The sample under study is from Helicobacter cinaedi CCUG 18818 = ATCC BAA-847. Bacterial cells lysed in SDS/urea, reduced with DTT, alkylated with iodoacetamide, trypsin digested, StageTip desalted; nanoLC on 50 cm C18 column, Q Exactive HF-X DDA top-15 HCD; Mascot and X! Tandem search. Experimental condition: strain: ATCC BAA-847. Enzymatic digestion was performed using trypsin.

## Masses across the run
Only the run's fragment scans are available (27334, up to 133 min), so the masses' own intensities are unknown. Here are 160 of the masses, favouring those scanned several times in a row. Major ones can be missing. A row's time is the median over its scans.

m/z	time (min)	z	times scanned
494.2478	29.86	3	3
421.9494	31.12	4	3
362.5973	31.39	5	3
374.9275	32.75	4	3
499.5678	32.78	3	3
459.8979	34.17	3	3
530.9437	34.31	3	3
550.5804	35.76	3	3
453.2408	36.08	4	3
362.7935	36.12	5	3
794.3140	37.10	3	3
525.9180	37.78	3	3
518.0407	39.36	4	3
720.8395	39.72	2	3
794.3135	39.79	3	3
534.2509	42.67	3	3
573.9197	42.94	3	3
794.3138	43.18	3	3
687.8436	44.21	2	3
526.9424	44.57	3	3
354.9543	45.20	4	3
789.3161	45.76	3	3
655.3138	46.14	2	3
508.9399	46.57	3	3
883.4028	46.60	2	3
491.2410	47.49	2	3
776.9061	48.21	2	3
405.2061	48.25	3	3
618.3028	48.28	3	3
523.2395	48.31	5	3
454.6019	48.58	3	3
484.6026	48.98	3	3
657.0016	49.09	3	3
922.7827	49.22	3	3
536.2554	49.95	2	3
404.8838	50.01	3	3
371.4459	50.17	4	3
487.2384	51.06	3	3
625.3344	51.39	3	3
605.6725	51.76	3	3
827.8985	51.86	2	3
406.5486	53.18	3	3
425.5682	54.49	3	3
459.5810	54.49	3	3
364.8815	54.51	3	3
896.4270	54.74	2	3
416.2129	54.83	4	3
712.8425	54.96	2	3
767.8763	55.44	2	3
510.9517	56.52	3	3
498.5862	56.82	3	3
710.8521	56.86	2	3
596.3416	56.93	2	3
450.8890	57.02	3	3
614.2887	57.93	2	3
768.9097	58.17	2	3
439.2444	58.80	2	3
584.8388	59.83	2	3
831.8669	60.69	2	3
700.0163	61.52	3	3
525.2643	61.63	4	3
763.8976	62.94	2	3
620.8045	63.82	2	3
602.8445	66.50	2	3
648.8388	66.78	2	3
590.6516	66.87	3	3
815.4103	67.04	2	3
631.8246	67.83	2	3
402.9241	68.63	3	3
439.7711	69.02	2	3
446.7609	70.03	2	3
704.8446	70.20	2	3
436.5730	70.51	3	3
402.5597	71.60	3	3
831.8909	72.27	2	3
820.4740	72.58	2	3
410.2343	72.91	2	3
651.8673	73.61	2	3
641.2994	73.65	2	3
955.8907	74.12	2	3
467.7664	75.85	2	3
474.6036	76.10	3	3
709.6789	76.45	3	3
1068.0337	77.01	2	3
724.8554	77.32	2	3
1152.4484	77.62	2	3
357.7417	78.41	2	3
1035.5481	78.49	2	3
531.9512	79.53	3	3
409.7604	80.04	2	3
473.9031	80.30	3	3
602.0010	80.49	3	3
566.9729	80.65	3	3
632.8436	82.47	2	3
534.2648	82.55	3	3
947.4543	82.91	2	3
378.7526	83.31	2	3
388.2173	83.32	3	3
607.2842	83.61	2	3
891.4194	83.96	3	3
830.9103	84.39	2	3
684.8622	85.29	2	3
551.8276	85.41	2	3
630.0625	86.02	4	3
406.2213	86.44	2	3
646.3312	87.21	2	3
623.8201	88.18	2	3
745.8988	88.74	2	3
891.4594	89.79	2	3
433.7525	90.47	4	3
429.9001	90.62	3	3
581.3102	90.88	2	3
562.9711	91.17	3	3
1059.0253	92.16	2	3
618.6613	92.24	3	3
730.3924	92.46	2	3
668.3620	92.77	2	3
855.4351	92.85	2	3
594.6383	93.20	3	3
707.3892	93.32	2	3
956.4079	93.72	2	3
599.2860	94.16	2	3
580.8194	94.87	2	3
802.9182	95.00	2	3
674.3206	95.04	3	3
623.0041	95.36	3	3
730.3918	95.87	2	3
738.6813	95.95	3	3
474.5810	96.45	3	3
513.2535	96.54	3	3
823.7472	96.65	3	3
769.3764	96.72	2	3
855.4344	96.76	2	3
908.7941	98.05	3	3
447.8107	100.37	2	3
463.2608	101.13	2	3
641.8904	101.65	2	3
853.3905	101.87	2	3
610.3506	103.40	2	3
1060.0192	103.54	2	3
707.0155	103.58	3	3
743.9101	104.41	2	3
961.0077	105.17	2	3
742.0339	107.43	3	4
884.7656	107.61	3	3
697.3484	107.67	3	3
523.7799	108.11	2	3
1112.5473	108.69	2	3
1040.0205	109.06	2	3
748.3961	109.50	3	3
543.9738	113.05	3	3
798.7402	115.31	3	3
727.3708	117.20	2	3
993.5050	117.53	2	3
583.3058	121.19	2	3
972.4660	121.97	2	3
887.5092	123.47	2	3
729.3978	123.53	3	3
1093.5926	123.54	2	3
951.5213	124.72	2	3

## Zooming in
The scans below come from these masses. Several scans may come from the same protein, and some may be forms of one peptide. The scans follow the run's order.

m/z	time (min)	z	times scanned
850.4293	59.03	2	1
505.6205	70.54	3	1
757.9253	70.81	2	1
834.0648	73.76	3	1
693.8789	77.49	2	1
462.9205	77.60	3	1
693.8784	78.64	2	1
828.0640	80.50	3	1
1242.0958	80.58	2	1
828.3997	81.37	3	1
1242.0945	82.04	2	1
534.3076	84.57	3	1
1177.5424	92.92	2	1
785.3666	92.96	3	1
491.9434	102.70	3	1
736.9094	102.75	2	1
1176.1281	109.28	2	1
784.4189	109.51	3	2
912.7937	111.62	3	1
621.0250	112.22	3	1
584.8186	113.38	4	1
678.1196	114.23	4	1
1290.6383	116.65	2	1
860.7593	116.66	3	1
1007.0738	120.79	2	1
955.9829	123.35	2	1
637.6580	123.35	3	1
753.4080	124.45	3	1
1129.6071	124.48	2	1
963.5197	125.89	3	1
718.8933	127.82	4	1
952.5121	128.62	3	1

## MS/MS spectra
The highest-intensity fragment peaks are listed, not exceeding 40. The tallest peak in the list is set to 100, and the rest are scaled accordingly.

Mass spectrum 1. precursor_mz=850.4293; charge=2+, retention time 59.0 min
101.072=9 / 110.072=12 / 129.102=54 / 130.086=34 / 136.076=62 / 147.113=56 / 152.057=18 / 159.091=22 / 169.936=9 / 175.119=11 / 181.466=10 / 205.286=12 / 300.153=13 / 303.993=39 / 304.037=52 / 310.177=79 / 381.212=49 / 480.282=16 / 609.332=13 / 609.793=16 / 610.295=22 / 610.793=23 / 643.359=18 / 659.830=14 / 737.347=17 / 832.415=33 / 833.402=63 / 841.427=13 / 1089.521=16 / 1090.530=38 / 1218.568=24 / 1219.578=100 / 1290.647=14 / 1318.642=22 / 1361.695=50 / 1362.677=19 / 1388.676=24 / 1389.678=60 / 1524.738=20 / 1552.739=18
Matched peaks: imm H at 110.072 | y1-H2O at 129.102 | y1-NH3 at 130.086 | imm Y at 136.076 | y1 at 147.113 | y2 at 310.177 | b11²⁺ at 609.332 | y7 at 841.427 | a13 at 1361.695 | y12 at 1362.677 | b13 at 1389.678 | b14 at 1552.739
Possible identities:
- HKASFSISIM[Oxidation]VGDYK as its M+1 isotope (0.55)
Source protein: ATP-grasp domain protein (HCBAA847_0812, A0AAI8MM48), if the peptide is right

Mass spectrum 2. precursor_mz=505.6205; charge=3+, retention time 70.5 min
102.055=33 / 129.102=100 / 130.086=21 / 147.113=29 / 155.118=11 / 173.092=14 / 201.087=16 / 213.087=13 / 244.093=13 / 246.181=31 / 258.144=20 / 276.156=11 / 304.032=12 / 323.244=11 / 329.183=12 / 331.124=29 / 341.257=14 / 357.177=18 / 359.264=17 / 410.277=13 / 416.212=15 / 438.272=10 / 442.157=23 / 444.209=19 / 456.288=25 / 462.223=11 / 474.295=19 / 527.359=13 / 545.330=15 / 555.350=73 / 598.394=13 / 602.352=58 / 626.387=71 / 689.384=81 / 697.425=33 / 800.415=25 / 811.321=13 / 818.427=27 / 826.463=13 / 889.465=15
Matched peaks: imm E at 102.055 | y1-H2O at 129.102 | y1-NH3 at 130.086 | y1 at 147.113 | int AE-CO at 173.092 | int AE at 201.087 | int GAD at 244.093 | y2 at 246.181 | b3-H2O at 323.244 | int SGAD at 331.124 | b3 at 341.257 | int DVAA at 357.177 | y3 at 359.264 | b4-H2O at 438.272 | b4 at 456.288 | y4 at 474.295 | a5 at 527.359 | y5 at 545.330 | b5 at 555.350 | a6 at 598.394 | y6 at 602.352 | b6 at 626.387 | y7 at 689.384 | b7 at 697.425 | y8-H2O at 800.415 | y8 at 818.427 | b8 at 826.463 | y9 at 889.465
Possible identities:
- KLVDVAAESGADIVK (0.99)
Source protein: N-acetylneuraminate synthase (neuB, A0AAI8MNA6)

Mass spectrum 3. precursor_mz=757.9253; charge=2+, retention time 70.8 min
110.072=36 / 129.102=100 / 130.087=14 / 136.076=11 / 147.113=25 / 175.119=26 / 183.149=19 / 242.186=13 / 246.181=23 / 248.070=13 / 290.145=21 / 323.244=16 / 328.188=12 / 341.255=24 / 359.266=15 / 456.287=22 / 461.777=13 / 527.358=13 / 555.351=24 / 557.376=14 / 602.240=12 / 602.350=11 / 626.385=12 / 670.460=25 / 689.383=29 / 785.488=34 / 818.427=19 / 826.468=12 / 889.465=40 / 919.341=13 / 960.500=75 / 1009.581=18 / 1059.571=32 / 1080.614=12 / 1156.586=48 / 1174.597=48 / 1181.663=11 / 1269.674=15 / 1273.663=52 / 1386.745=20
Same neutral mass as scan 2, in a different charge state and at about the same time. Recurring here: that scan's b8, y1, y2, y3, y6, y7, y8 and y9.
Matched peaks: y1-H2O at 129.102 | y1-NH3 at 130.087 | y1 at 147.113 | b2 at 242.186 | y2 at 246.181 | b3-H2O at 323.244 | int LVD at 328.188 | b3 at 341.255 | y3 at 359.266 | b4 at 456.287 | a5 at 527.358 | b5 at 555.351 | y6 at 602.350 | b6 at 626.385 | y7 at 689.383 | y8 at 818.427 | b8 at 826.468 | y9 at 889.465 | y10 at 960.500 | y11 at 1059.571 | b12 at 1156.586 | y12 at 1174.597 | b13 at 1269.674 | y13 at 1273.663 | y14 at 1386.745
Possible identities:
- KLVDVAAESGADIVK (0.99)
Source protein: N-acetylneuraminate synthase (neuB, A0AAI8MNA6)

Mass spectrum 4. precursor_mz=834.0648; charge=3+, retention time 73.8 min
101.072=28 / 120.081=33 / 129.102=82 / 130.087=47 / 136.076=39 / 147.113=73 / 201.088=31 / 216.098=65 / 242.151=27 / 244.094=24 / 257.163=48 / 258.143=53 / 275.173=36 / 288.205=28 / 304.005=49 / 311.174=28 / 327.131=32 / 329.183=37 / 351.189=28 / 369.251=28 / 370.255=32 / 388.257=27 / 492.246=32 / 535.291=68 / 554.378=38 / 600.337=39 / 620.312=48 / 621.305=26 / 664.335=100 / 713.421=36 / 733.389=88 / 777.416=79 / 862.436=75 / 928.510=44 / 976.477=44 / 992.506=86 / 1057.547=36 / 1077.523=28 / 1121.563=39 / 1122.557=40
Matched peaks: imm Q at 101.072 | y1-H2O at 129.102 | y1-NH3 at 130.087 | imm Y at 136.076 | y1 at 147.113 | int AE at 201.088 | int NT at 216.098 | int QI at 242.151 | int EN at 244.094 | y2-H2O at 257.163 | y2-NH3 at 258.143 | y2 at 275.173 | b3-H2O at 311.174 | b3 at 329.183 | y3 at 388.257 | b4 at 492.246 | y4 at 535.291 | y5-CH4SO at 600.337 | b5 at 620.312 | y5 at 664.335 | y6-CH4SO at 713.421 | b6 at 733.389 | y6 at 777.416 | b7 at 862.436 | y8-CH4SO at 928.510 | b8 at 976.477 | y8 at 992.506 | y9-CH4SO at 1057.547 | b9 at 1077.523 | y9 at 1121.563 | y9 13C at 1122.557
Possible identities:
- KAEYQIENTGN[Deamidated]GAESQLEM[Oxidation]IQK as its M+2 isotope (0.90)
Source protein: N-acetylneuraminate synthase (neuB, A0AAI8MNA6)

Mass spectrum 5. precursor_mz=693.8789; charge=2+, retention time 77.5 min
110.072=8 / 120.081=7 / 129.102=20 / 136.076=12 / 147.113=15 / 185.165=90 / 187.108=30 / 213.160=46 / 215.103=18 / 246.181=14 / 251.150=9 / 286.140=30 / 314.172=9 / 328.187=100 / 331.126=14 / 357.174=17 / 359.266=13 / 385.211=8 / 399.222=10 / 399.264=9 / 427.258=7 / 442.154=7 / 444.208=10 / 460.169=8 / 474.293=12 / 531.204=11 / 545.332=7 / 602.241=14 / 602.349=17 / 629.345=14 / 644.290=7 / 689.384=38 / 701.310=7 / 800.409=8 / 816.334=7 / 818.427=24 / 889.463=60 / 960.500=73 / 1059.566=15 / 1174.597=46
Relative to scan 3, the neutral mass is about 128.09 Da lighter. Shared peaks include that scan's y3, y6, y7, y8, y9, y10, y11 and y12. Shifted by that mass: that scan's b3 to 213.160 (b2 here), b4 to 328.187 (b3 here), b5 to 427.258 (b4 here).
Matched peaks: y1-H2O at 129.102 | y1 at 147.113 | a2 at 185.165 | int VD-CO at 187.108 | b2 at 213.160 | int VD at 215.103 | y2 at 246.181 | int DVA at 286.140 | int VDV at 314.172 | b3 at 328.187 | int SGAD at 331.126 | int DVAA at 357.174 | y3 at 359.266 | int VDVA at 385.211 | int ADIV at 399.222 | b4 at 427.258 | y4 at 474.293 | y5 at 545.332 | y6 at 602.349 | y7 at 689.384 | y8-H2O at 800.409 | y8 at 818.427 | y9 at 889.463 | y10 at 960.500 | y11 at 1059.566 | y12 at 1174.597
Possible identities:
- LVDVAAESGADIVK (0.99)
Source protein: N-acetylneuraminate synthase (neuB, A0AAI8MNA6)

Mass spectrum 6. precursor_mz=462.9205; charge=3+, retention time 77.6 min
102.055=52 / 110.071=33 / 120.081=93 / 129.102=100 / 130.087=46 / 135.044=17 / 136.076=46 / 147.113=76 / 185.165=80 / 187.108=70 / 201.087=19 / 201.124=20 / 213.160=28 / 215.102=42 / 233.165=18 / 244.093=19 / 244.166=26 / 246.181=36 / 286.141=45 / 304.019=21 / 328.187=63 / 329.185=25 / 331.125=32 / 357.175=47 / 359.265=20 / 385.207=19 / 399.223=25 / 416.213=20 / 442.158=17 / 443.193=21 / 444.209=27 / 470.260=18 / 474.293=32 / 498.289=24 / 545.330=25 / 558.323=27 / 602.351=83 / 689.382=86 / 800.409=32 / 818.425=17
The same neutral mass as scan 5, at another charge and at about the same time. The peaks in common include scan 5's y1, y2, y3, y4, y5, y6, y7 and y8.
Matched peaks: imm E at 102.055 | y1-H2O at 129.102 | y1-NH3 at 130.087 | y1 at 147.113 | a2 at 185.165 | int VD-CO at 187.108 | int AE at 201.087 | b2 at 213.160 | int VD at 215.102 | int GAD at 244.093 | y2 at 246.181 | int DVA at 286.141 | b3 at 328.187 | int SGAD at 331.125 | int DVAA at 357.175 | y3 at 359.265 | int VDVA at 385.207 | int ADIV at 399.223 | y4 at 474.293 | b5 at 498.289 | y5 at 545.330 | y6 at 602.351 | y7 at 689.382 | y8-H2O at 800.409 | y8 at 818.425
Possible identities:
- LVDVAAESGADIVK (0.99)
Source protein: N-acetylneuraminate synthase (neuB, A0AAI8MNA6)

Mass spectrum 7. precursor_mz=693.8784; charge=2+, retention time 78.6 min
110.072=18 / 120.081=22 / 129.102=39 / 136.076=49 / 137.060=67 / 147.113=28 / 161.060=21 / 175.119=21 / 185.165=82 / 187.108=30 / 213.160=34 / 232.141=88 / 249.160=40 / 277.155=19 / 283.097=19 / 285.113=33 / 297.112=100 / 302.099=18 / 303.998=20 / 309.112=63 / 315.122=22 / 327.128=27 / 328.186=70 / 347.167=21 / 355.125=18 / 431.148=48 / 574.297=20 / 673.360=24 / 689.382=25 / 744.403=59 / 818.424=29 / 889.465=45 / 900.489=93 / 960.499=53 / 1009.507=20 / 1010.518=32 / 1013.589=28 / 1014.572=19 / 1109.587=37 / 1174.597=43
The same precursor as scan 5. Shared peaks include scan 5's b2, b3, y1, y7, y8, y9, y10 and y12.
Matched peaks: y1-H2O at 129.102 | y1 at 147.113 | a2 at 185.165 | b2 at 213.160 | b3 at 328.186 | y7 at 689.382 | y8 at 818.424 | y9 at 889.465 | y10 at 960.499 | y12 at 1174.597
Possible identities:
- LVDVAAESGADIVK (0.99)
Source protein: N-acetylneuraminate synthase (neuB, A0AAI8MNA6)

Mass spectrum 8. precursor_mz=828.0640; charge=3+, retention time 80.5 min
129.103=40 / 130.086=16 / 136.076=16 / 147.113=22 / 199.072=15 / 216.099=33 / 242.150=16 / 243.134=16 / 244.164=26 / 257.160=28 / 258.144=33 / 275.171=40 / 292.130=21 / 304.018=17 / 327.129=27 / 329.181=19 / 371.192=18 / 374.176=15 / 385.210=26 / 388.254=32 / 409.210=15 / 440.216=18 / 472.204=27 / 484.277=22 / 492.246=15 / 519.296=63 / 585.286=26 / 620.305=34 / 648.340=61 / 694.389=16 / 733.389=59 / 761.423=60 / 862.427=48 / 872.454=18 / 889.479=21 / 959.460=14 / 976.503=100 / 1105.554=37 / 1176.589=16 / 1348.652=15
Matched peaks: y1-H2O at 129.103 | y1-NH3 at 130.086 | imm Y at 136.076 | y1 at 147.113 | int NT at 216.099 | int QI at 242.150 | int IE at 243.134 | y2-H2O at 257.160 | y2-NH3 at 258.144 | y2 at 275.171 | int YQ at 292.130 | b3 at 329.181 | int QIE at 371.192 | int LEM at 374.176 | y3 at 388.254 | b4 at 492.246 | y4 at 519.296 | b5 at 620.305 | y5 at 648.340 | b6 at 733.389 | y6 at 761.423 | b7 at 862.427 | y7-NH3 at 872.454 | y7 at 889.479 | y8 at 976.503 | y9 at 1105.554 | y10 at 1176.589 | y12 at 1348.652
Possible identities:
- KAEYQIENTGN[Deamidated]GAESQLEMIQK (0.85)
- KAEYQIEN[Deamidated]TGNGAESQLEMIQK (0.05)
The site of the modification is ambiguous.
Source protein: N-acetylneuraminate synthase (neuB, A0AAI8MNA6)

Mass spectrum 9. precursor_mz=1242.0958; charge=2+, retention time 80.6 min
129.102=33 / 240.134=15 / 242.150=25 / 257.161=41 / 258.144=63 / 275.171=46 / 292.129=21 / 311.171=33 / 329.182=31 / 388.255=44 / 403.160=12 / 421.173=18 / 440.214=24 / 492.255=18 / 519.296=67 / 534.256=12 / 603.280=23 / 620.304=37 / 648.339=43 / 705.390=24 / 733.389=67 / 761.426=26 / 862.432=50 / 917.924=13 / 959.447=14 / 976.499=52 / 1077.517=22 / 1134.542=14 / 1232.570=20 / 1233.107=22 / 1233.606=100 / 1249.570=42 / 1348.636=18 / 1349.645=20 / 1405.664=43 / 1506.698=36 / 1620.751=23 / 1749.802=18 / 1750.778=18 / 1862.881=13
Matched peaks: y1-H2O at 129.102 | int QI at 242.150 | y2-H2O at 257.161 | y2-NH3 at 258.144 | y2 at 275.171 | int YQ at 292.129 | b3-H2O at 311.171 | b3 at 329.182 | y3 at 388.255 | int EYQ-H2O at 403.160 | int EYQ at 421.173 | y4 at 519.296 | int EYQI at 534.256 | b5-NH3 at 603.280 | b5 at 620.304 | y5 at 648.339 | a6 at 705.390 | b6 at 733.389 | y6 at 761.426 | b7 at 862.432 | b17²⁺ at 917.924 | b8-NH3 at 959.447 | b9 at 1077.517 | b10 at 1134.542 | y11 at 1233.606 | b11 at 1249.570 | y12 at 1348.636 | y12 13C at 1349.645 | y13 at 1405.664 | y15 at 1620.751 | y16 at 1749.802 | y17 at 1862.881
Possible identities:
- KAEYQIENTGN[Deamidated]GAESQLEMIQK as its M+1 isotope (0.90)
Source protein: N-acetylneuraminate synthase (neuB, A0AAI8MNA6)

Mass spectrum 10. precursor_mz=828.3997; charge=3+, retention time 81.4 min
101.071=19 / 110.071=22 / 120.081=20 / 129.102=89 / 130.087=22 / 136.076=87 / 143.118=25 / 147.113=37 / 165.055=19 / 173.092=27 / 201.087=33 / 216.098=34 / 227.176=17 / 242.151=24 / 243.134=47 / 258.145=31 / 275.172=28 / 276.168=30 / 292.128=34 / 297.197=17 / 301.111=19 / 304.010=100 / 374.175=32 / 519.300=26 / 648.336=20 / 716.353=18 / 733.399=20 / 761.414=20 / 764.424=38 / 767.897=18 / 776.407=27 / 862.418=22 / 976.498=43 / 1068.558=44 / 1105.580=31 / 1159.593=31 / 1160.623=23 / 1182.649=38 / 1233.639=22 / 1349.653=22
Matched peaks: imm Q at 101.071 | y1-H2O at 129.102 | y1-NH3 at 130.087 | imm Y at 136.076 | y1 at 147.113 | y2-NH3 at 258.145 | y2 at 275.172 | int LEM at 374.175 | y4 at 519.300 | y5 at 648.336 | b6-NH3 at 716.353 | b6 at 733.399 | y6 at 761.414 | b7 at 862.418 | y8 at 976.498 | y11 at 1233.639
Possible identities:
- KAEYQIENTGN[Deamidated]GAESQLEMIQK as its M+1 isotope (0.80)
- KAEYQIEN[Deamidated]TGNGAESQLEMIQK as its M+1 isotope (0.10)
Source protein: N-acetylneuraminate synthase (neuB, A0AAI8MNA6)

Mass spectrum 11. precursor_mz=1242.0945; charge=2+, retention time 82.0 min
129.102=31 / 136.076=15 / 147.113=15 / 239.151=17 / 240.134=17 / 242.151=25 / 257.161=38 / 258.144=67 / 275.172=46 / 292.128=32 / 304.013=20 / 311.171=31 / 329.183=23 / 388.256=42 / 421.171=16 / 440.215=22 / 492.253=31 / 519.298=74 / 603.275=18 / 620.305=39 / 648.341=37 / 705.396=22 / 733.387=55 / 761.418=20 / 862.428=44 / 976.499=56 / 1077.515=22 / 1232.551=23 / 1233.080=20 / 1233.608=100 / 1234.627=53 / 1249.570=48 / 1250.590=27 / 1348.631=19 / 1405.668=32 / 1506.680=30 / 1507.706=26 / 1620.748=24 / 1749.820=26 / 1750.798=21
Matched peaks: y1-H2O at 129.102 | imm Y at 136.076 | y1 at 147.113 | int QI at 242.151 | y2-H2O at 257.161 | y2-NH3 at 258.144 | y2 at 275.172 | int YQ at 292.128 | b3-H2O at 311.171 | b3 at 329.183 | y3 at 388.256 | int EYQ at 421.171 | b4 at 492.253 | y4 at 519.298 | b5-NH3 at 603.275 | b5 at 620.305 | y5 at 648.341 | a6 at 705.396 | b6 at 733.387 | y6 at 761.418 | b7 at 862.428 | y8 at 976.499 | b9 at 1077.515 | b11-NH3 at 1232.551 | p-NH3²⁺ at 1233.080 | y11 at 1233.608 | b11 at 1249.570 | y12 at 1348.631 | y13 at 1405.668 | b14 at 1506.680 | y15 at 1620.748 | y16 at 1749.820
Possible identities:
- KAEYQIENTGN[Deamidated]GAESQLEMIQK as its M+1 isotope (0.90)
Source protein: N-acetylneuraminate synthase (neuB, A0AAI8MNA6)

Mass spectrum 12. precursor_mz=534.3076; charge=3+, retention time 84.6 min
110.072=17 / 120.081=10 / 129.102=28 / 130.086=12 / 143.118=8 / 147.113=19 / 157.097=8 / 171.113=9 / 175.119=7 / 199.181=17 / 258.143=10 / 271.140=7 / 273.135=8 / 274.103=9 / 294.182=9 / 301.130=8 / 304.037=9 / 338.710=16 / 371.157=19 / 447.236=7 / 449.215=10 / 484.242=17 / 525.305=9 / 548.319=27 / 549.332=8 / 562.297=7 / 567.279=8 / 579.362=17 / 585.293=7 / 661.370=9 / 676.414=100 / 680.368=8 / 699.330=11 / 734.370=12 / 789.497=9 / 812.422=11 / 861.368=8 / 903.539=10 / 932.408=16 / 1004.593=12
Matched peaks: y1-H2O at 129.102 | y1-NH3 at 130.086 | y1 at 147.113 | int SGE at 274.103 | y5²⁺ at 338.710 | int PSGE at 371.157 | b5 at 484.242 | y4 at 579.362 | y5 at 676.414 | b7-H2O at 680.368 | y6 at 789.497 | b8 at 812.422 | y7 at 903.539 | y8 at 1004.593
Possible identities:
- IPSGEITNLPYLRK (0.99)
Source protein: N-acetylneuraminate synthase (neuB, A0AAI8MNA6)

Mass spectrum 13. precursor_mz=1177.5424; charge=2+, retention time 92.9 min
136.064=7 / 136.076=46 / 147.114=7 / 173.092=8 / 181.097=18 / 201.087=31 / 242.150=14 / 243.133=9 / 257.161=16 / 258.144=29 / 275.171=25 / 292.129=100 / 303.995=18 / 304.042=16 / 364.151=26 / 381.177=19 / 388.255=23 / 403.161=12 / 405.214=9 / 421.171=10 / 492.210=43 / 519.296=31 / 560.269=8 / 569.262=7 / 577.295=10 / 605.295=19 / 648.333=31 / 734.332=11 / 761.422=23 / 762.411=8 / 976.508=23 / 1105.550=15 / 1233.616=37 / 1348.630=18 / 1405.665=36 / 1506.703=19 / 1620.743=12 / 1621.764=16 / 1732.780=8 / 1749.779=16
Compared with scan 8, this peptide measures about 128.10 Da lighter. The peaks in common include that scan's y2, y3, y4, y5, y6, y8, y9 and y12. Shifted by that mass: that scan's b3 to 201.087 (b2 here), b4 to 364.151 (b3 here), b5 to 492.210 (b4 here), b6 to 605.295 (b5 here), b7 to 734.332 (b6 here).
Matched peaks: imm Y at 136.076 | y1 at 147.114 | a2 at 173.092 | b2 at 201.087 | int QI at 242.150 | int IE at 243.133 | y2-H2O at 257.161 | y2-NH3 at 258.144 | y2 at 275.171 | int YQ at 292.129 | b3 at 364.151 | y3 at 388.255 | int EYQ-H2O at 403.161 | int YQI at 405.214 | int EYQ at 421.171 | b4 at 492.210 | y4 at 519.296 | a5 at 577.295 | b5 at 605.295 | y5 at 648.333 | b6 at 734.332 | y6 at 761.422 | y8 at 976.508 | y9 at 1105.550 | y11 at 1233.616 | y12 at 1348.630 | y13 at 1405.665 | y14 at 1506.703 | y15 at 1620.743 | y16-NH3 at 1732.780 | y16 at 1749.779
Possible identities:
- AEYQIENTGN[Deamidated]GAESQLEMIQK (0.99)
Source protein: N-acetylneuraminate synthase (neuB, A0AAI8MNA6)

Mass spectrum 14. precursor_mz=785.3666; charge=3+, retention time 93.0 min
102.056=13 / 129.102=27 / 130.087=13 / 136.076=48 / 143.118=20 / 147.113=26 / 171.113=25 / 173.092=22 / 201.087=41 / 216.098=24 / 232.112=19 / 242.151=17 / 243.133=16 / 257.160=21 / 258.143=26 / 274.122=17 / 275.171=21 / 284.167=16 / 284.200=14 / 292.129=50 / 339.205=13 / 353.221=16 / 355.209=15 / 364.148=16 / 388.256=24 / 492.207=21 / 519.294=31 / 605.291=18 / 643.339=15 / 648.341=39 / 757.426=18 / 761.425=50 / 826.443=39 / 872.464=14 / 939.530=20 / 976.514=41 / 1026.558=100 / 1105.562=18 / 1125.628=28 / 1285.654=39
The same neutral mass as scan 13, at another charge and at about the same time. Shared peaks include that scan's y1, y2, y3, y4, y5, y6, y8 and y9.
Matched peaks: imm E at 102.056 | y1-H2O at 129.102 | y1-NH3 at 130.087 | imm Y at 136.076 | y1 at 147.113 | a2 at 173.092 | b2 at 201.087 | int NT at 216.098 | int QI at 242.151 | int IE at 243.133 | y2-H2O at 257.160 | y2-NH3 at 258.143 | y2 at 275.171 | int YQ at 292.129 | b3 at 364.148 | y3 at 388.256 | b4 at 492.207 | y4 at 519.294 | b5 at 605.291 | y5 at 648.341 | y6 at 761.425 | y7-NH3 at 872.464 | y8 at 976.514 | y9 at 1105.562
Possible identities:
- AEYQIENTGN[Deamidated]GAESQLEMIQK (0.75)
- AEYQIEN[Deamidated]TGNGAESQLEMIQK (0.15)
Source protein: N-acetylneuraminate synthase (neuB, A0AAI8MNA6)

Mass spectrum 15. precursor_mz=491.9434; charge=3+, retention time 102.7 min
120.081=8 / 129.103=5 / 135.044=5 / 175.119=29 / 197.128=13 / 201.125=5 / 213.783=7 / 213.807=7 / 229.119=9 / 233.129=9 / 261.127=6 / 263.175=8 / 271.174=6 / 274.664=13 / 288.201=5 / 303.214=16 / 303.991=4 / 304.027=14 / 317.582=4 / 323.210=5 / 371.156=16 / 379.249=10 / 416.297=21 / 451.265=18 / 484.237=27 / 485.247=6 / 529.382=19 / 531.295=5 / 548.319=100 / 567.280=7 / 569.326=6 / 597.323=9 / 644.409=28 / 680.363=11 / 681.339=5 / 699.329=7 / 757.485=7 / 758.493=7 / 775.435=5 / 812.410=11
Matched peaks: y1 at 175.119 | y2-NH3 at 271.174 | y4²⁺ at 274.664 | y2 at 288.201 | int PSGE at 371.156 | y3 at 451.265 | b5 at 484.237 | y4-NH3 at 531.295 | y4 at 548.319 | a6 at 569.326 | b6 at 597.323 | y12²⁺ at 680.363 | y6 at 775.435 | b8 at 812.410
Possible identities:
- IPSGEITNLPYLR as its M+1 isotope (0.99)
Source protein: N-acetylneuraminate synthase (neuB, A0AAI8MNA6)

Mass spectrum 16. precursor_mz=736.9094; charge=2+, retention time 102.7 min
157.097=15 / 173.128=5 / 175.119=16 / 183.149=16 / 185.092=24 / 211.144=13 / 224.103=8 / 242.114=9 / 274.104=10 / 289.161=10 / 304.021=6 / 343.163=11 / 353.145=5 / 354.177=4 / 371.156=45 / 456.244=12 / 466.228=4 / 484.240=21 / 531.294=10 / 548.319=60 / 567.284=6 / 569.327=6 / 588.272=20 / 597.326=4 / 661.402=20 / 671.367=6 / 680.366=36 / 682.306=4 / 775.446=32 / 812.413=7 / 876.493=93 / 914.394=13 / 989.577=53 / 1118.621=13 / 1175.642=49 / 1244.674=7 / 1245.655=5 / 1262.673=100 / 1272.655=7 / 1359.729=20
Against scan 12, this peptide measures about 128.10 Da lighter. Shared peaks include that scan's b5 and b8. Moved by the same mass: that scan's y5 to 548.319 (y4 here), y6 to 661.402 (y5 here), y7 to 775.446 (y6 here), y8 to 876.493 (y7 here).
Matched peaks: int PS-CO at 157.097 | y1 at 175.119 | a2 at 183.149 | int PS at 185.092 | b2 at 211.144 | int PSG-H2O at 224.103 | int PSG at 242.114 | int SGE at 274.104 | int PSGE at 371.156 | a5 at 456.244 | b5-H2O at 466.228 | b5 at 484.240 | y4-NH3 at 531.294 | y4 at 548.319 | a6 at 569.327 | b6 at 597.326 | y5 at 661.402 | y12-H2O²⁺ at 671.367 | y12²⁺ at 680.366 | y6 at 775.446 | b8 at 812.413 | y7 at 876.493 | y8 at 989.577 | y9 at 1118.621 | y10 at 1175.642 | y11-NH3 at 1245.655 | y11 at 1262.673 | y12 at 1359.729
Possible identities:
- IPSGEITNLPYLR (0.99)
Source protein: N-acetylneuraminate synthase (neuB, A0AAI8MNA6)

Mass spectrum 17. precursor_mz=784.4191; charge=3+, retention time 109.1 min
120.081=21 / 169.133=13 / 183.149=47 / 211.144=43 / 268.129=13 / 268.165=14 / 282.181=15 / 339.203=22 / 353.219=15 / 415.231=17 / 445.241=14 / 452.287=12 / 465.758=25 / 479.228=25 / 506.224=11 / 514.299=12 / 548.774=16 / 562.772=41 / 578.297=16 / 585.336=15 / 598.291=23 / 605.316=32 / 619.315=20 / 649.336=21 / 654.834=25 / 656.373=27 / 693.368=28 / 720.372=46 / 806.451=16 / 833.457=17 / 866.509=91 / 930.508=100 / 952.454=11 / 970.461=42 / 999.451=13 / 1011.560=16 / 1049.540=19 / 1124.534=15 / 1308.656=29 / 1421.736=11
Matched peaks: a2 at 183.149 | b2 at 211.144 | int PGI at 268.165 | int AIP at 282.181 | int PGIA at 339.203 | int PLAA at 353.219 | y5-CH4SO at 415.231 | int PGIAI at 452.287 | y10²⁺ at 465.758 | y5 at 479.228 | y6-CH4SO at 514.299 | b11²⁺ at 562.772 | y6 at 578.297 | y7-CH4SO at 585.336 | b12²⁺ at 619.315 | y7 at 649.336 | b13²⁺ at 654.834 | y8-CH4SO at 656.373 | y8 at 720.372 | y9 at 833.457 | y10-CH4SO at 866.509 | y10 at 930.508 | b9-H2O at 952.454 | b9 at 970.461 | b11 at 1124.534 | b13 at 1308.656 | b14 at 1421.736
Possible identities:
- LPVGYSDHTPGIAIPLAAVGM[Oxidation]GAK (0.90)
Source protein: N-acetylneuraminate synthase (neuB, A0AAI8MNA6)

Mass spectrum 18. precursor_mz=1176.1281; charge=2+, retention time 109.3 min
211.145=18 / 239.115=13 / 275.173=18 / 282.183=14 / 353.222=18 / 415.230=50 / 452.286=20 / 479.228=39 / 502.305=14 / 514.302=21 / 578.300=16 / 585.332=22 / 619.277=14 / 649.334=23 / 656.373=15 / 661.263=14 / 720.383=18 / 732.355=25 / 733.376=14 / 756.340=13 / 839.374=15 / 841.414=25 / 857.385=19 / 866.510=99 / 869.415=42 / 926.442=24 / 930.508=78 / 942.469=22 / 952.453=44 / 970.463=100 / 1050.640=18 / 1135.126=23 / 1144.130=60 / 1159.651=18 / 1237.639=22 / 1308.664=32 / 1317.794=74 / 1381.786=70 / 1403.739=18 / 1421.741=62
Same neutral mass as scan 17, in a different charge state and at about the same time. The peaks in common include scan 17's b2, b9, b13, b14, y5, y6, y7 and y10.
Matched peaks: b2 at 211.145 | int HT at 239.115 | y3 at 275.173 | int AIP at 282.183 | y5-CH4SO at 415.230 | int PGIAI at 452.286 | y5 at 479.228 | y6-CH4SO at 514.302 | y6 at 578.300 | y7-CH4SO at 585.332 | y7 at 649.334 | y8-CH4SO at 656.373 | b7 at 732.355 | y10-CH4SO at 866.510 | b8 at 869.415 | y10 at 930.508 | a9 at 942.469 | b9-H2O at 952.453 | b9 at 970.463 | p-CH4SO²⁺ at 1144.130 | b12 at 1237.639 | b13 at 1308.664 | y15-CH4SO at 1317.794 | y15 at 1381.786 | b14-H2O at 1403.739 | b14 at 1421.741
Possible identities:
- LPVGYSDHTPGIAIPLAAVGM[Oxidation]GAK (0.99)
Source protein: N-acetylneuraminate synthase (neuB, A0AAI8MNA6)

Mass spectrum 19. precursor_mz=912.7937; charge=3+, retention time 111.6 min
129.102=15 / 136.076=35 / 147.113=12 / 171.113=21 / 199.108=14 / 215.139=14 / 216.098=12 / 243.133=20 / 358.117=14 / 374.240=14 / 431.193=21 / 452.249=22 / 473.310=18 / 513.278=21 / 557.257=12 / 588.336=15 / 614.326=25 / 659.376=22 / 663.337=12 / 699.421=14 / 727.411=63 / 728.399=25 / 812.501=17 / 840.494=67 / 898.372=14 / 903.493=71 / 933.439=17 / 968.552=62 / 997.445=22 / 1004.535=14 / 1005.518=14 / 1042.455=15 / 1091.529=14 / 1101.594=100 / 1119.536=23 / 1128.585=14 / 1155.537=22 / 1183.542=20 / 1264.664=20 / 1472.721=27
Matched peaks: y1-H2O at 129.102 | imm Y at 136.076 | y1 at 147.113 | int PT-CO at 171.113 | int PT at 199.108 | int IT at 215.139 | int NT at 216.098 | y3 at 374.240 | int PFAD at 431.193 | y8²⁺ at 452.249 | y4 at 473.310 | b4 at 513.278 | y5 at 588.336 | b5 at 614.326 | y6 at 659.376 | b11-H2O²⁺ at 663.337 | b6 at 727.411 | a7 at 812.501 | b7 at 840.494 | y8 at 903.493 | b8 at 968.552 | y9 at 1004.535 | y10 at 1101.594 | b9 at 1128.585 | y11 at 1264.664 | b12 at 1472.721
Possible identities:
- RENITLLQC[Carbamidomethyl]NTEYPTPFADVNLK (0.99)
Source protein: N-acetylneuraminate synthase (neuB, A0AAI8MNA6)

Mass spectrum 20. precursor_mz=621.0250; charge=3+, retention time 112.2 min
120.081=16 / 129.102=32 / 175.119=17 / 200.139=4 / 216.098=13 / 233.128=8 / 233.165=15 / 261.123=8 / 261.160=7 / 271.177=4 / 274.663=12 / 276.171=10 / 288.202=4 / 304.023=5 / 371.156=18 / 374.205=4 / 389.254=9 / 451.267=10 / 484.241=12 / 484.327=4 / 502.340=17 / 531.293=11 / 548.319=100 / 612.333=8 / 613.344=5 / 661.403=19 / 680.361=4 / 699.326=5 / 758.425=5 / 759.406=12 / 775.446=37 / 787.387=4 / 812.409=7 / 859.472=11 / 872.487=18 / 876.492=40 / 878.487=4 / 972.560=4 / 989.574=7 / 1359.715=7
Relative to scan 16, the neutral mass is about 388.25 Da heavier. Shared peaks include scan 16's y1, y4, y5, y6, y7, y8, y12 and y12²⁺. Shifted by that mass: scan 16's b5 to 872.487 (b8 here).
Matched peaks: imm F at 120.081 | y1 at 175.119 | int TN at 216.098 | int PY-CO at 233.128 | a2 at 233.165 | int PY at 261.123 | b2 at 261.160 | y2-NH3 at 271.177 | y4²⁺ at 274.663 | int FK at 276.171 | y2 at 288.202 | int PSGE at 371.156 | int LPY at 374.205 | b3 at 389.254 | y3 at 451.267 | int PSGEI at 484.241 | b4-H2O at 484.327 | b4 at 502.340 | y4-NH3 at 531.293 | y4 at 548.319 | y5 at 661.403 | y12²⁺ at 680.361 | y6-NH3 at 758.425 | y6 at 775.446 | y7-NH3 at 859.472 | b8 at 872.487 | y7 at 876.492 | y8 at 989.574 | y12 at 1359.715
Possible identities:
- IFKIPSGEITNLPYLR (0.99)
Source protein: N-acetylneuraminate synthase (neuB, A0AAI8MNA6)

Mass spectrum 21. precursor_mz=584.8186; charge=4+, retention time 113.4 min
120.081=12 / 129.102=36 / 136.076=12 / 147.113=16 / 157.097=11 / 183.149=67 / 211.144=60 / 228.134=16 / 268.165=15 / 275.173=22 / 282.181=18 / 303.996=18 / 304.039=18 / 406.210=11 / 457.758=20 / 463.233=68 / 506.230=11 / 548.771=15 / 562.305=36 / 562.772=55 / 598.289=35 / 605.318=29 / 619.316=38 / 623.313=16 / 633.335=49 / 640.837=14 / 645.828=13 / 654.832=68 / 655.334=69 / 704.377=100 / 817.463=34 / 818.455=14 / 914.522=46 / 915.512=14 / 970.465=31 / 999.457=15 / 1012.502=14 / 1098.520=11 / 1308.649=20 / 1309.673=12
Matched peaks: y1-H2O at 129.102 | imm Y at 136.076 | y1 at 147.113 | int VG at 157.097 | a2 at 183.149 | b2 at 211.144 | int AVG at 228.134 | int PGI at 268.165 | y3 at 275.173 | int AIP at 282.181 | y4 at 406.210 | y10²⁺ at 457.758 | y5 at 463.233 | y6 at 562.305 | b11²⁺ at 562.772 | b12²⁺ at 619.316 | y7 at 633.335 | b13-H2O²⁺ at 645.828 | b13²⁺ at 654.832 | b13²⁺ 13C at 655.334 | y8 at 704.377 | y9 at 817.463 | y10 at 914.522 | b9 at 970.465 | b13 at 1308.649
Possible identities:
- LPVGYSDHTPGIAIPLAAVGMGAK as its M+1 isotope (0.99)
Source protein: N-acetylneuraminate synthase (neuB, A0AAI8MNA6)

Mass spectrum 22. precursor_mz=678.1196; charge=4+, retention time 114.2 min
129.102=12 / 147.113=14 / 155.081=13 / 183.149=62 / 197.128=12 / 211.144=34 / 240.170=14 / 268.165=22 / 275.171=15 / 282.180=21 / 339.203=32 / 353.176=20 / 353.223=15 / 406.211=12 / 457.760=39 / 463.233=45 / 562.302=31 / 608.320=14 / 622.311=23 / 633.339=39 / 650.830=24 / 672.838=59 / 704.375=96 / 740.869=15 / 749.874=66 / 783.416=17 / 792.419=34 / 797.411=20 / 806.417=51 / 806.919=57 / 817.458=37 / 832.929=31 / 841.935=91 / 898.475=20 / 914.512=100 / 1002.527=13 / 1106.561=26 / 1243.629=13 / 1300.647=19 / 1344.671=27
Matched peaks: y1-H2O at 129.102 | y1 at 147.113 | int PG at 155.081 | int LP-CO at 183.149 | int PV at 197.128 | int LP at 211.144 | int PGI at 268.165 | y3 at 275.171 | int AIP at 282.180 | int PGIA at 339.203 | y4 at 406.211 | y10²⁺ at 457.760 | y5 at 463.233 | y6 at 562.302 | b11²⁺ at 622.311 | y7 at 633.339 | b12²⁺ at 672.838 | y8 at 704.375 | b14-H2O²⁺ at 740.869 | b14²⁺ at 749.874 | b15-H2O²⁺ at 797.411 | b15²⁺ at 806.417 | b15²⁺ 13C at 806.919 | y9 at 817.458 | b16-H2O²⁺ at 832.929 | b16²⁺ at 841.935 | b17²⁺ at 898.475 | y10 at 914.512 | b10 at 1106.561 | b11 at 1243.629 | b12 at 1344.671
Possible identities:
- AFRLPVGYSDHTPGIAIPLAAVGMGAK (0.99)
Source protein: N-acetylneuraminate synthase (neuB, A0AAI8MNA6)

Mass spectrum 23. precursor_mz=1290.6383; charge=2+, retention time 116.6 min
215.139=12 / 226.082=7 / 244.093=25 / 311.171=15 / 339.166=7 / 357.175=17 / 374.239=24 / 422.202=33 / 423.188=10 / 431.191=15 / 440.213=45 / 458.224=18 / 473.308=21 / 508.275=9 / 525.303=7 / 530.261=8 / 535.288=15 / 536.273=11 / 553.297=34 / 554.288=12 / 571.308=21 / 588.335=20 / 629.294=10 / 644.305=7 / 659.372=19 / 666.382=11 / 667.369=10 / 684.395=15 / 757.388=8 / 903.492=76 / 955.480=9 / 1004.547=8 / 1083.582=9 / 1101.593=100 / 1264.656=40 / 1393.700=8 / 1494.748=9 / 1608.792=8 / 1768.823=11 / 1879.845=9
Relative to scan 19, the neutral mass is about 156.10 Da lighter. The peaks in common include scan 19's y3, y4, y5, y6, y8, y9, y10 and y11. Moved by the same mass: that scan's b4 to 357.175 (b3 here), b5 to 458.224 (b4 here), b6 to 571.308 (b5 here), b7 to 684.395 (b6 here).
Matched peaks: int IT at 215.139 | b2-H2O at 226.082 | b2 at 244.093 | b3-H2O at 339.166 | b3 at 357.175 | y3 at 374.239 | int PFAD at 431.191 | b4-H2O at 440.213 | b4 at 458.224 | y4 at 473.308 | int PFADV at 530.261 | b5-H2O at 553.297 | b5-NH3 at 554.288 | b5 at 571.308 | y5 at 588.335 | int PTPFAD at 629.294 | int PFADVN at 644.305 | y6 at 659.372 | b6-H2O at 666.382 | b6-NH3 at 667.369 | b6 at 684.395 | y8 at 903.492 | y9 at 1004.547 | y10-H2O at 1083.582 | y10 at 1101.593 | y11 at 1264.656 | y12 at 1393.700 | y13 at 1494.748 | y14 at 1608.792 | y15 at 1768.823 | y16-NH3 at 1879.845
Possible identities:
- ENITLLQC[Carbamidomethyl]NTEYPTPFADVNLK (0.99)
Source protein: N-acetylneuraminate synthase (neuB, A0AAI8MNA6)

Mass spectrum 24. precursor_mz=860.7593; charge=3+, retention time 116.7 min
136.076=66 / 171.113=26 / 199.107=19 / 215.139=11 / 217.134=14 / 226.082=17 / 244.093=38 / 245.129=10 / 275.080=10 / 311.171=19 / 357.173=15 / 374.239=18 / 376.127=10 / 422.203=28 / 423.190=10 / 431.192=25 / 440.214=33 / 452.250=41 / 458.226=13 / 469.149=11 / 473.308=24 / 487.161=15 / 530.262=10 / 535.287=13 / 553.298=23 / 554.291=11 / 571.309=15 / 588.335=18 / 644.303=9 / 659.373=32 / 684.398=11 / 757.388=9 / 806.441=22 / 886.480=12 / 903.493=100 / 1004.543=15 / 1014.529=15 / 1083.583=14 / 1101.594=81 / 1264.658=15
Same neutral mass as scan 23, in a different charge state and at about the same time. Shared peaks include that scan's y3, y4, y5, y6, y8, y9, y10 and y11.
Matched peaks: imm Y at 136.076 | int PT-CO at 171.113 | int PT at 199.107 | int IT at 215.139 | int PF-CO at 217.134 | b2-H2O at 226.082 | b2 at 244.093 | int PF at 245.129 | int C[Carbamidomethyl]N at 275.080 | b3 at 357.173 | y3 at 374.239 | int C[Carbamidomethyl]NT at 376.127 | int PFAD at 431.192 | b4-H2O at 440.214 | y8²⁺ at 452.250 | b4 at 458.226 | y4 at 473.308 | int PFADV at 530.262 | b5-H2O at 553.298 | b5 at 571.309 | y5 at 588.335 | int PFADVN at 644.303 | y6 at 659.373 | b6 at 684.398 | y7 at 806.441 | y8 at 903.493 | y9 at 1004.543 | y10-H2O at 1083.583 | y10 at 1101.594 | y11 at 1264.658
Possible identities:
- ENITLLQC[Carbamidomethyl]NTEYPTPFADVNLK (0.99)
Source protein: N-acetylneuraminate synthase (neuB, A0AAI8MNA6)

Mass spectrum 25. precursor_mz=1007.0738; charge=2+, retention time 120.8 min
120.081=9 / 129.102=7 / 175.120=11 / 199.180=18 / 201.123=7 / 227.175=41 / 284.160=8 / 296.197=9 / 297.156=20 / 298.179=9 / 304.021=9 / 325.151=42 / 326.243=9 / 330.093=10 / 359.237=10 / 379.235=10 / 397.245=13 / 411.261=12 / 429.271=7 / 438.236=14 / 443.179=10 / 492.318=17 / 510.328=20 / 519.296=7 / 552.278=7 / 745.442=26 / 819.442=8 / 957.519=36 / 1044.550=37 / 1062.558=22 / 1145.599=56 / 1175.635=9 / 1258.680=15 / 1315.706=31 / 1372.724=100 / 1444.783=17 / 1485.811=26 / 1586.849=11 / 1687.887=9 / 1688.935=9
Matched peaks: y1 at 175.120 | a2 at 199.180 | int VT at 201.123 | b2 at 227.175 | b3 at 326.243 | y3 at 359.237 | b5-H2O at 510.328 | y6 at 745.442 | y8 at 957.519 | y9 at 1044.550 | y10 at 1145.599 | y11 at 1258.680 | y12 at 1315.706 | y13 at 1372.724 | y14 at 1485.811 | y15 at 1586.849 | y16 at 1687.887
Possible identities:
- ILVTTIGGLTSPDC[Carbamidomethyl]LLALR (0.99)
Source protein: ATP-grasp domain protein (HCBAA847_0812, A0AAI8MM48)

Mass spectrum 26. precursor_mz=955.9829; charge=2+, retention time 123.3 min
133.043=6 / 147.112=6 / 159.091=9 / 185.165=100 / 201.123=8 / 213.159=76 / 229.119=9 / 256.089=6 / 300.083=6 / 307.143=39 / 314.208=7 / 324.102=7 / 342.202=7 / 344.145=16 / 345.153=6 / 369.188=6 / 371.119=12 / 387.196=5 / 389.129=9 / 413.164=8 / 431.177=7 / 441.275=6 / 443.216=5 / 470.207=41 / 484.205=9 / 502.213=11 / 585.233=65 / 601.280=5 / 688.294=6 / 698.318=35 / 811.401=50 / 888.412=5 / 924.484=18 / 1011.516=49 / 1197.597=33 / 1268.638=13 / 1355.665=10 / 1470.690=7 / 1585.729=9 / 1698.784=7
Matched peaks: imm C(cam) at 133.043 | y1 at 147.112 | imm W at 159.091 | a2 at 185.165 | int SI at 201.123 | b2 at 213.159 | int LD at 229.119 | y2 at 307.143 | int SIL at 314.208 | int YC[Carbamidomethyl] at 324.102 | int LID at 342.202 | int LDD at 344.145 | int SAW at 345.153 | int DDSA at 389.129 | int LDDS at 431.177 | b4 at 441.275 | int VLDD at 443.216 | y3 at 470.207 | y4 at 585.233 | y5 at 698.318 | y6 at 811.401 | y7 at 924.484 | y8 at 1011.516 | y9 at 1197.597 | y10 at 1268.638 | y11 at 1355.665 | y12 at 1470.690 | y13 at 1585.729
Possible identities:
- LVLDDSAWSILIDYC[Carbamidomethyl]K (0.99)
Source protein: N-acetylneuraminate synthase (neuB, A0AAI8MNA6)

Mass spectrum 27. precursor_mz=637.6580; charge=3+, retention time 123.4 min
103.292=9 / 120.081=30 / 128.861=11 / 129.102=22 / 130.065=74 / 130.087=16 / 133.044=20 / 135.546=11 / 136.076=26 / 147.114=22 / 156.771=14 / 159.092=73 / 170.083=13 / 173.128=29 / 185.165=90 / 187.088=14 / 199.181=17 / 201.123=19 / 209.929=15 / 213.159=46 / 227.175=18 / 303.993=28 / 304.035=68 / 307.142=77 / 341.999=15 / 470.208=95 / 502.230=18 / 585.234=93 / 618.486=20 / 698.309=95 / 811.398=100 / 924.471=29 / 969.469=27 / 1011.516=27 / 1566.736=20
Same neutral mass as scan 26, in a different charge state and at about the same time. Recurring here: scan 26's y1, y2, y3, y4, y5, y6, y7 and y8.
Matched peaks: y1-H2O at 129.102 | y1-NH3 at 130.087 | imm C(cam) at 133.044 | imm Y at 136.076 | y1 at 147.114 | imm W at 159.092 | int SI-CO at 173.128 | a2 at 185.165 | int IL-CO at 199.181 | int SI at 201.123 | b2 at 213.159 | int IL at 227.175 | y2 at 307.142 | y3 at 470.208 | y4 at 585.234 | y5 at 698.309 | y6 at 811.398 | y7 at 924.471 | b9-H2O at 969.469 | y8 at 1011.516
Possible identities:
- LVLDDSAWSILIDYC[Carbamidomethyl]K (0.99)
Source protein: N-acetylneuraminate synthase (neuB, A0AAI8MNA6)

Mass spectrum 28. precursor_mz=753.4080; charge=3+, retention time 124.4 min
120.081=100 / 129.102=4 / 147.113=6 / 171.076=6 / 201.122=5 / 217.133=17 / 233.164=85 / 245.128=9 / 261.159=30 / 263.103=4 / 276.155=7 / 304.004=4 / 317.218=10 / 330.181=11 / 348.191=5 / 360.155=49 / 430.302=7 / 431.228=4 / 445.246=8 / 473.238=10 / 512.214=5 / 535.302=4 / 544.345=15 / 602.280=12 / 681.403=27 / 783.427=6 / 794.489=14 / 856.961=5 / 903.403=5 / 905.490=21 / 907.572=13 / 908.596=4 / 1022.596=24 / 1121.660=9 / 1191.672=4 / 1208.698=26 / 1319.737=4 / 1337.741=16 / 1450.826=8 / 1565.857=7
Matched peaks: imm F at 120.081 | y1-H2O at 129.102 | y1 at 147.113 | int LS at 201.122 | int PF-CO at 217.133 | a2 at 233.164 | int PF at 245.128 | b2 at 261.159 | int FD at 263.103 | y3 at 317.218 | b3-H2O at 330.181 | b3 at 348.191 | int PFD at 360.155 | y4 at 430.302 | b4-H2O at 431.228 | int PFDL at 473.238 | y5 at 544.345 | int PFDLE at 602.280 | y6 at 681.403 | y14²⁺ at 783.427 | y7 at 794.489 | y15²⁺ at 856.961 | y16²⁺ at 905.490 | y8 at 907.572 | y9 at 1022.596 | y10 at 1121.660 | y11-NH3 at 1191.672 | y11 at 1208.698 | y12-H2O at 1319.737 | y12 at 1337.741 | y13 at 1450.826 | y14 at 1565.857
Possible identities:
- FLSTPFDLESVDLLHNLGLK (0.99)
Source protein: N-acetylneuraminate synthase (neuB, A0AAI8MNA6)

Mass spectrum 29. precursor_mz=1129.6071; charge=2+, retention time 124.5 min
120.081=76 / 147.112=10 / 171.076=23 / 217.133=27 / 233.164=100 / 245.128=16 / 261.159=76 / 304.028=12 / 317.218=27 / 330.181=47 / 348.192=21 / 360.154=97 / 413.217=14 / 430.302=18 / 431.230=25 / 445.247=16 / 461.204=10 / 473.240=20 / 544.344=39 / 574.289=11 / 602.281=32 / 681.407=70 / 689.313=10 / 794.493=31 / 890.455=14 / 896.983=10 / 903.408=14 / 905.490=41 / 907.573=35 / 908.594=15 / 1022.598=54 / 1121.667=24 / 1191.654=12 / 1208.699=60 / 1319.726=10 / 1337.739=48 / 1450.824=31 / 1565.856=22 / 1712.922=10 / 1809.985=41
Same neutral mass as scan 28, in a different charge state and at about the same time. The peaks in common include that scan's y8, y9, y10, y11, y12, y13, y14 and y16²⁺.
Matched peaks: imm F at 120.081 | y1 at 147.112 | int PF-CO at 217.133 | a2 at 233.164 | int PF at 245.128 | b2 at 261.159 | y3 at 317.218 | b3-H2O at 330.181 | b3 at 348.192 | int PFD at 360.154 | y4 at 430.302 | b4-H2O at 431.230 | int TPFD at 461.204 | int PFDL at 473.240 | y5 at 544.344 | int PFDLE at 602.281 | y6 at 681.407 | int PFDLES at 689.313 | y7 at 794.493 | y16-NH3²⁺ at 896.983 | y16²⁺ at 905.490 | y8 at 907.573 | y9 at 1022.598 | y10 at 1121.667 | y11 at 1208.699 | y12-H2O at 1319.726 | y12 at 1337.739 | y13 at 1450.824 | y14 at 1565.856 | y15 at 1712.922 | y16 at 1809.985
Possible identities:
- FLSTPFDLESVDLLHNLGLK (0.99)
Source protein: N-acetylneuraminate synthase (neuB, A0AAI8MNA6)

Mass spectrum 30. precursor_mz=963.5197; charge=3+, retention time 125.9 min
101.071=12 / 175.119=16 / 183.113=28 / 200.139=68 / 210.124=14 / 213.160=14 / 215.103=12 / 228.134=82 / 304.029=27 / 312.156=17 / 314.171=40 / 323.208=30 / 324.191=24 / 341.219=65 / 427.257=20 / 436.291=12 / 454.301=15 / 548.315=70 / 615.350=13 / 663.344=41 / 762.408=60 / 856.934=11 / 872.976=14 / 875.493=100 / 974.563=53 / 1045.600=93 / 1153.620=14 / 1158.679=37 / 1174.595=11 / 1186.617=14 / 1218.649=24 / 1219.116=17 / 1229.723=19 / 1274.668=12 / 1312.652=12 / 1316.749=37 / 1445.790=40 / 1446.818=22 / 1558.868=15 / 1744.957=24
Matched peaks: a1 at 101.071 | y1 at 175.119 | a2 at 200.139 | b2-H2O at 210.124 | int VI at 213.160 | int VD at 215.103 | b2 at 228.134 | b3-H2O at 323.208 | b3-NH3 at 324.191 | b3 at 341.219 | int VLVD at 427.257 | b4-H2O at 436.291 | b4 at 454.301 | y5 at 548.315 | y6 at 663.344 | y7 at 762.408 | y17²⁺ at 872.976 | y8 at 875.493 | y9 at 974.563 | y10 at 1045.600 | y11 at 1158.679 | y23²⁺ at 1174.595 | y12 at 1229.723 | y25²⁺ at 1274.668 | b13-H2O at 1312.652 | y13 at 1316.749 | y14 at 1445.790 | y15 at 1558.868 | y17 at 1744.957
Possible identities:
- QVILSTGM[Oxidation]ANLGEIESAIAVLVDSGTKR (0.99)
Source protein: N-acetylneuraminate synthase (neuB, A0AAI8MNA6)

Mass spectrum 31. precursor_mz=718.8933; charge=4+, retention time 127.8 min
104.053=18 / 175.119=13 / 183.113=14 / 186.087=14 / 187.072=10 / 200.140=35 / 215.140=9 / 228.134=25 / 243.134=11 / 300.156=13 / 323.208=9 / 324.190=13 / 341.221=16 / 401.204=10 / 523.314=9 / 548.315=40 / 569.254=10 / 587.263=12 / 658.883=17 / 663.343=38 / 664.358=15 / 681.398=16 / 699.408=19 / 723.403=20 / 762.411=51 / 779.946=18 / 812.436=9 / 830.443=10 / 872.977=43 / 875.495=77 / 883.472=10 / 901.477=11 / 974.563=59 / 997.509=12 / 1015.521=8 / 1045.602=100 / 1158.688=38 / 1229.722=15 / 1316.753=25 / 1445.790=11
Against scan 30, this peptide measures about 15.99 Da lighter. The peaks in common include scan 30's y8, y9, y10, y11, y12, y13, y14 and y17²⁺.
Matched peaks: imm M at 104.053 | y1 at 175.119 | int AN at 186.087 | int GE at 187.072 | a2 at 200.140 | int EI-CO at 215.140 | b2 at 228.134 | int EI at 243.134 | int LGE at 300.156 | b3-H2O at 323.208 | b3-NH3 at 324.190 | b3 at 341.221 | int IESA at 401.204 | y5 at 548.315 | y13²⁺ at 658.883 | y6 at 663.343 | b7-H2O at 681.398 | b7 at 699.408 | y14²⁺ at 723.403 | y7 at 762.411 | y15²⁺ at 779.946 | b8-H2O at 812.436 | b8 at 830.443 | y17²⁺ at 872.977 | y8 at 875.495 | b9-H2O at 883.472 | b9 at 901.477 | y9 at 974.563 | b10-H2O at 997.509 | b10 at 1015.521 | y10 at 1045.602 | y11 at 1158.688 | y12 at 1229.722 | y13 at 1316.753 | y14 at 1445.790
Possible identities:
- QVILSTGMANLGEIESAIAVLVDSGTKR (0.99)
Source protein: N-acetylneuraminate synthase (neuB, A0AAI8MNA6)

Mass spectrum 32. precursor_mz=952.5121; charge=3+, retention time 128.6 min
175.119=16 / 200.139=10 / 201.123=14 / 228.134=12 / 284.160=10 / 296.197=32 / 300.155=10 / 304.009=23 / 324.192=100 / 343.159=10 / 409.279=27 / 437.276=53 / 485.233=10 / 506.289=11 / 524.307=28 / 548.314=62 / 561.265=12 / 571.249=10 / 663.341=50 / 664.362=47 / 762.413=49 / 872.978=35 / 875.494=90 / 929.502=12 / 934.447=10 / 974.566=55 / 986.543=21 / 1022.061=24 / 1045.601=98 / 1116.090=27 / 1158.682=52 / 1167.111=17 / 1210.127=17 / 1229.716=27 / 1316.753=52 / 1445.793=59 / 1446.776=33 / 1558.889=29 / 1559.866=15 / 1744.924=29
Against scan 31, this peptide measures about 17.03 Da lighter. The peaks in common include scan 31's y8, y9, y10, y11, y12, y13, y14 and y17²⁺. Moved by the same mass: that scan's b3 to 324.192.
Matched peaks: y1 at 175.119 | int NL-CO at 200.139 | int LS at 201.123 | int NL at 228.134 | a3 at 296.197 | int LGE at 300.155 | b3 at 324.192 | a4 at 409.279 | b4 at 437.276 | b5 at 524.307 | y5 at 548.314 | y6 at 663.341 | b7-H2O at 664.362 | y7 at 762.413 | y17²⁺ at 872.978 | y8 at 875.494 | y9 at 974.566 | y19²⁺ at 986.543 | y20²⁺ at 1022.061 | y10 at 1045.601 | y22²⁺ at 1116.090 | y11 at 1158.682 | y24²⁺ at 1210.127 | y12 at 1229.716 | y13 at 1316.753 | y14 at 1445.793 | y15 at 1558.889 | y17 at 1744.924
Possible identities:
- [Gln->pyro-Glu]-QVILSTGMANLGEIESAIAVLVDSGTKR (0.99)
Source protein: N-acetylneuraminate synthase (neuB, A0AAI8MNA6)

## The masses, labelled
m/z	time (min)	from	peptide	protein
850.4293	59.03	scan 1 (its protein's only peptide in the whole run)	HKASFSISIM[Oxidation]VGDYK as its M+1 isotope (uncertain)	ATP-grasp domain protein (A0AAI8MM48), if the peptide is right (rests on one peptide)
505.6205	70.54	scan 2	KLVDVAAESGADIVK	neuB
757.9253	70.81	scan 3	KLVDVAAESGADIVK	neuB
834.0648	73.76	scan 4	KAEYQIENTGN[Deamidated]GAESQLEM[Oxidation]IQK as its M+2 isotope	neuB
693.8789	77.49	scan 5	LVDVAAESGADIVK	neuB
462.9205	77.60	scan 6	LVDVAAESGADIVK	neuB
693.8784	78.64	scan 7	LVDVAAESGADIVK	neuB
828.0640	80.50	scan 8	KAEYQIENTGN[Deamidated]GAESQLEMIQK (site uncertain)	neuB
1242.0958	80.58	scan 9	KAEYQIENTGN[Deamidated]GAESQLEMIQK as its M+1 isotope	neuB
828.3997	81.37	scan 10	KAEYQIENTGN[Deamidated]GAESQLEMIQK as its M+1 isotope (uncertain)	neuB
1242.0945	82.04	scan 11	KAEYQIENTGN[Deamidated]GAESQLEMIQK as its M+1 isotope	neuB
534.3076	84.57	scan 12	IPSGEITNLPYLRK	neuB
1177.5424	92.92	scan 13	AEYQIENTGN[Deamidated]GAESQLEMIQK	neuB
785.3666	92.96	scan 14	AEYQIENTGN[Deamidated]GAESQLEMIQK (uncertain)	neuB
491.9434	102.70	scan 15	IPSGEITNLPYLR as its M+1 isotope	neuB
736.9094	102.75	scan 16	IPSGEITNLPYLR	neuB
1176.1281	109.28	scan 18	LPVGYSDHTPGIAIPLAAVGM[Oxidation]GAK	neuB
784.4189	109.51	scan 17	LPVGYSDHTPGIAIPLAAVGM[Oxidation]GAK	neuB
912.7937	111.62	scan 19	RENITLLQC[Carbamidomethyl]NTEYPTPFADVNLK	neuB
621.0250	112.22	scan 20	IFKIPSGEITNLPYLR	neuB
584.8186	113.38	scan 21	LPVGYSDHTPGIAIPLAAVGMGAK as its M+1 isotope	neuB
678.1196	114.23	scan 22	AFRLPVGYSDHTPGIAIPLAAVGMGAK	neuB
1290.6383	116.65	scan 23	ENITLLQC[Carbamidomethyl]NTEYPTPFADVNLK	neuB
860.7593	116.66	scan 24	ENITLLQC[Carbamidomethyl]NTEYPTPFADVNLK	neuB
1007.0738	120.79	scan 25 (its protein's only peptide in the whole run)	ILVTTIGGLTSPDC[Carbamidomethyl]LLALR	ATP-grasp domain protein (A0AAI8MM48) (rests on one peptide)
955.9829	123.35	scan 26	LVLDDSAWSILIDYC[Carbamidomethyl]K	neuB
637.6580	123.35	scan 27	LVLDDSAWSILIDYC[Carbamidomethyl]K	neuB
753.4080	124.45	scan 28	FLSTPFDLESVDLLHNLGLK	neuB
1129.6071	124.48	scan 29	FLSTPFDLESVDLLHNLGLK	neuB
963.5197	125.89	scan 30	QVILSTGM[Oxidation]ANLGEIESAIAVLVDSGTKR	neuB
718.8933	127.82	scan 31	QVILSTGMANLGEIESAIAVLVDSGTKR	neuB
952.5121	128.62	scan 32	[Gln->pyro-Glu]-QVILSTGMANLGEIESAIAVLVDSGTKR	neuB

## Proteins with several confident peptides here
- Scans 2, 3, 4, 5, 6, 7, 8, 9, 10, 11, 12, 13, 14, 15, 16, 17, 18, 19, 20, 21, 22, 23, 24, 26, 27, 28, 29, 30, 31 and 32: 14 peptides of N-acetylneuraminate synthase (neuB, A0AAI8MNA6). These scans cover residues 23-37, 53-90, 96-132, 139-188 and 196-222 of its 335 residues.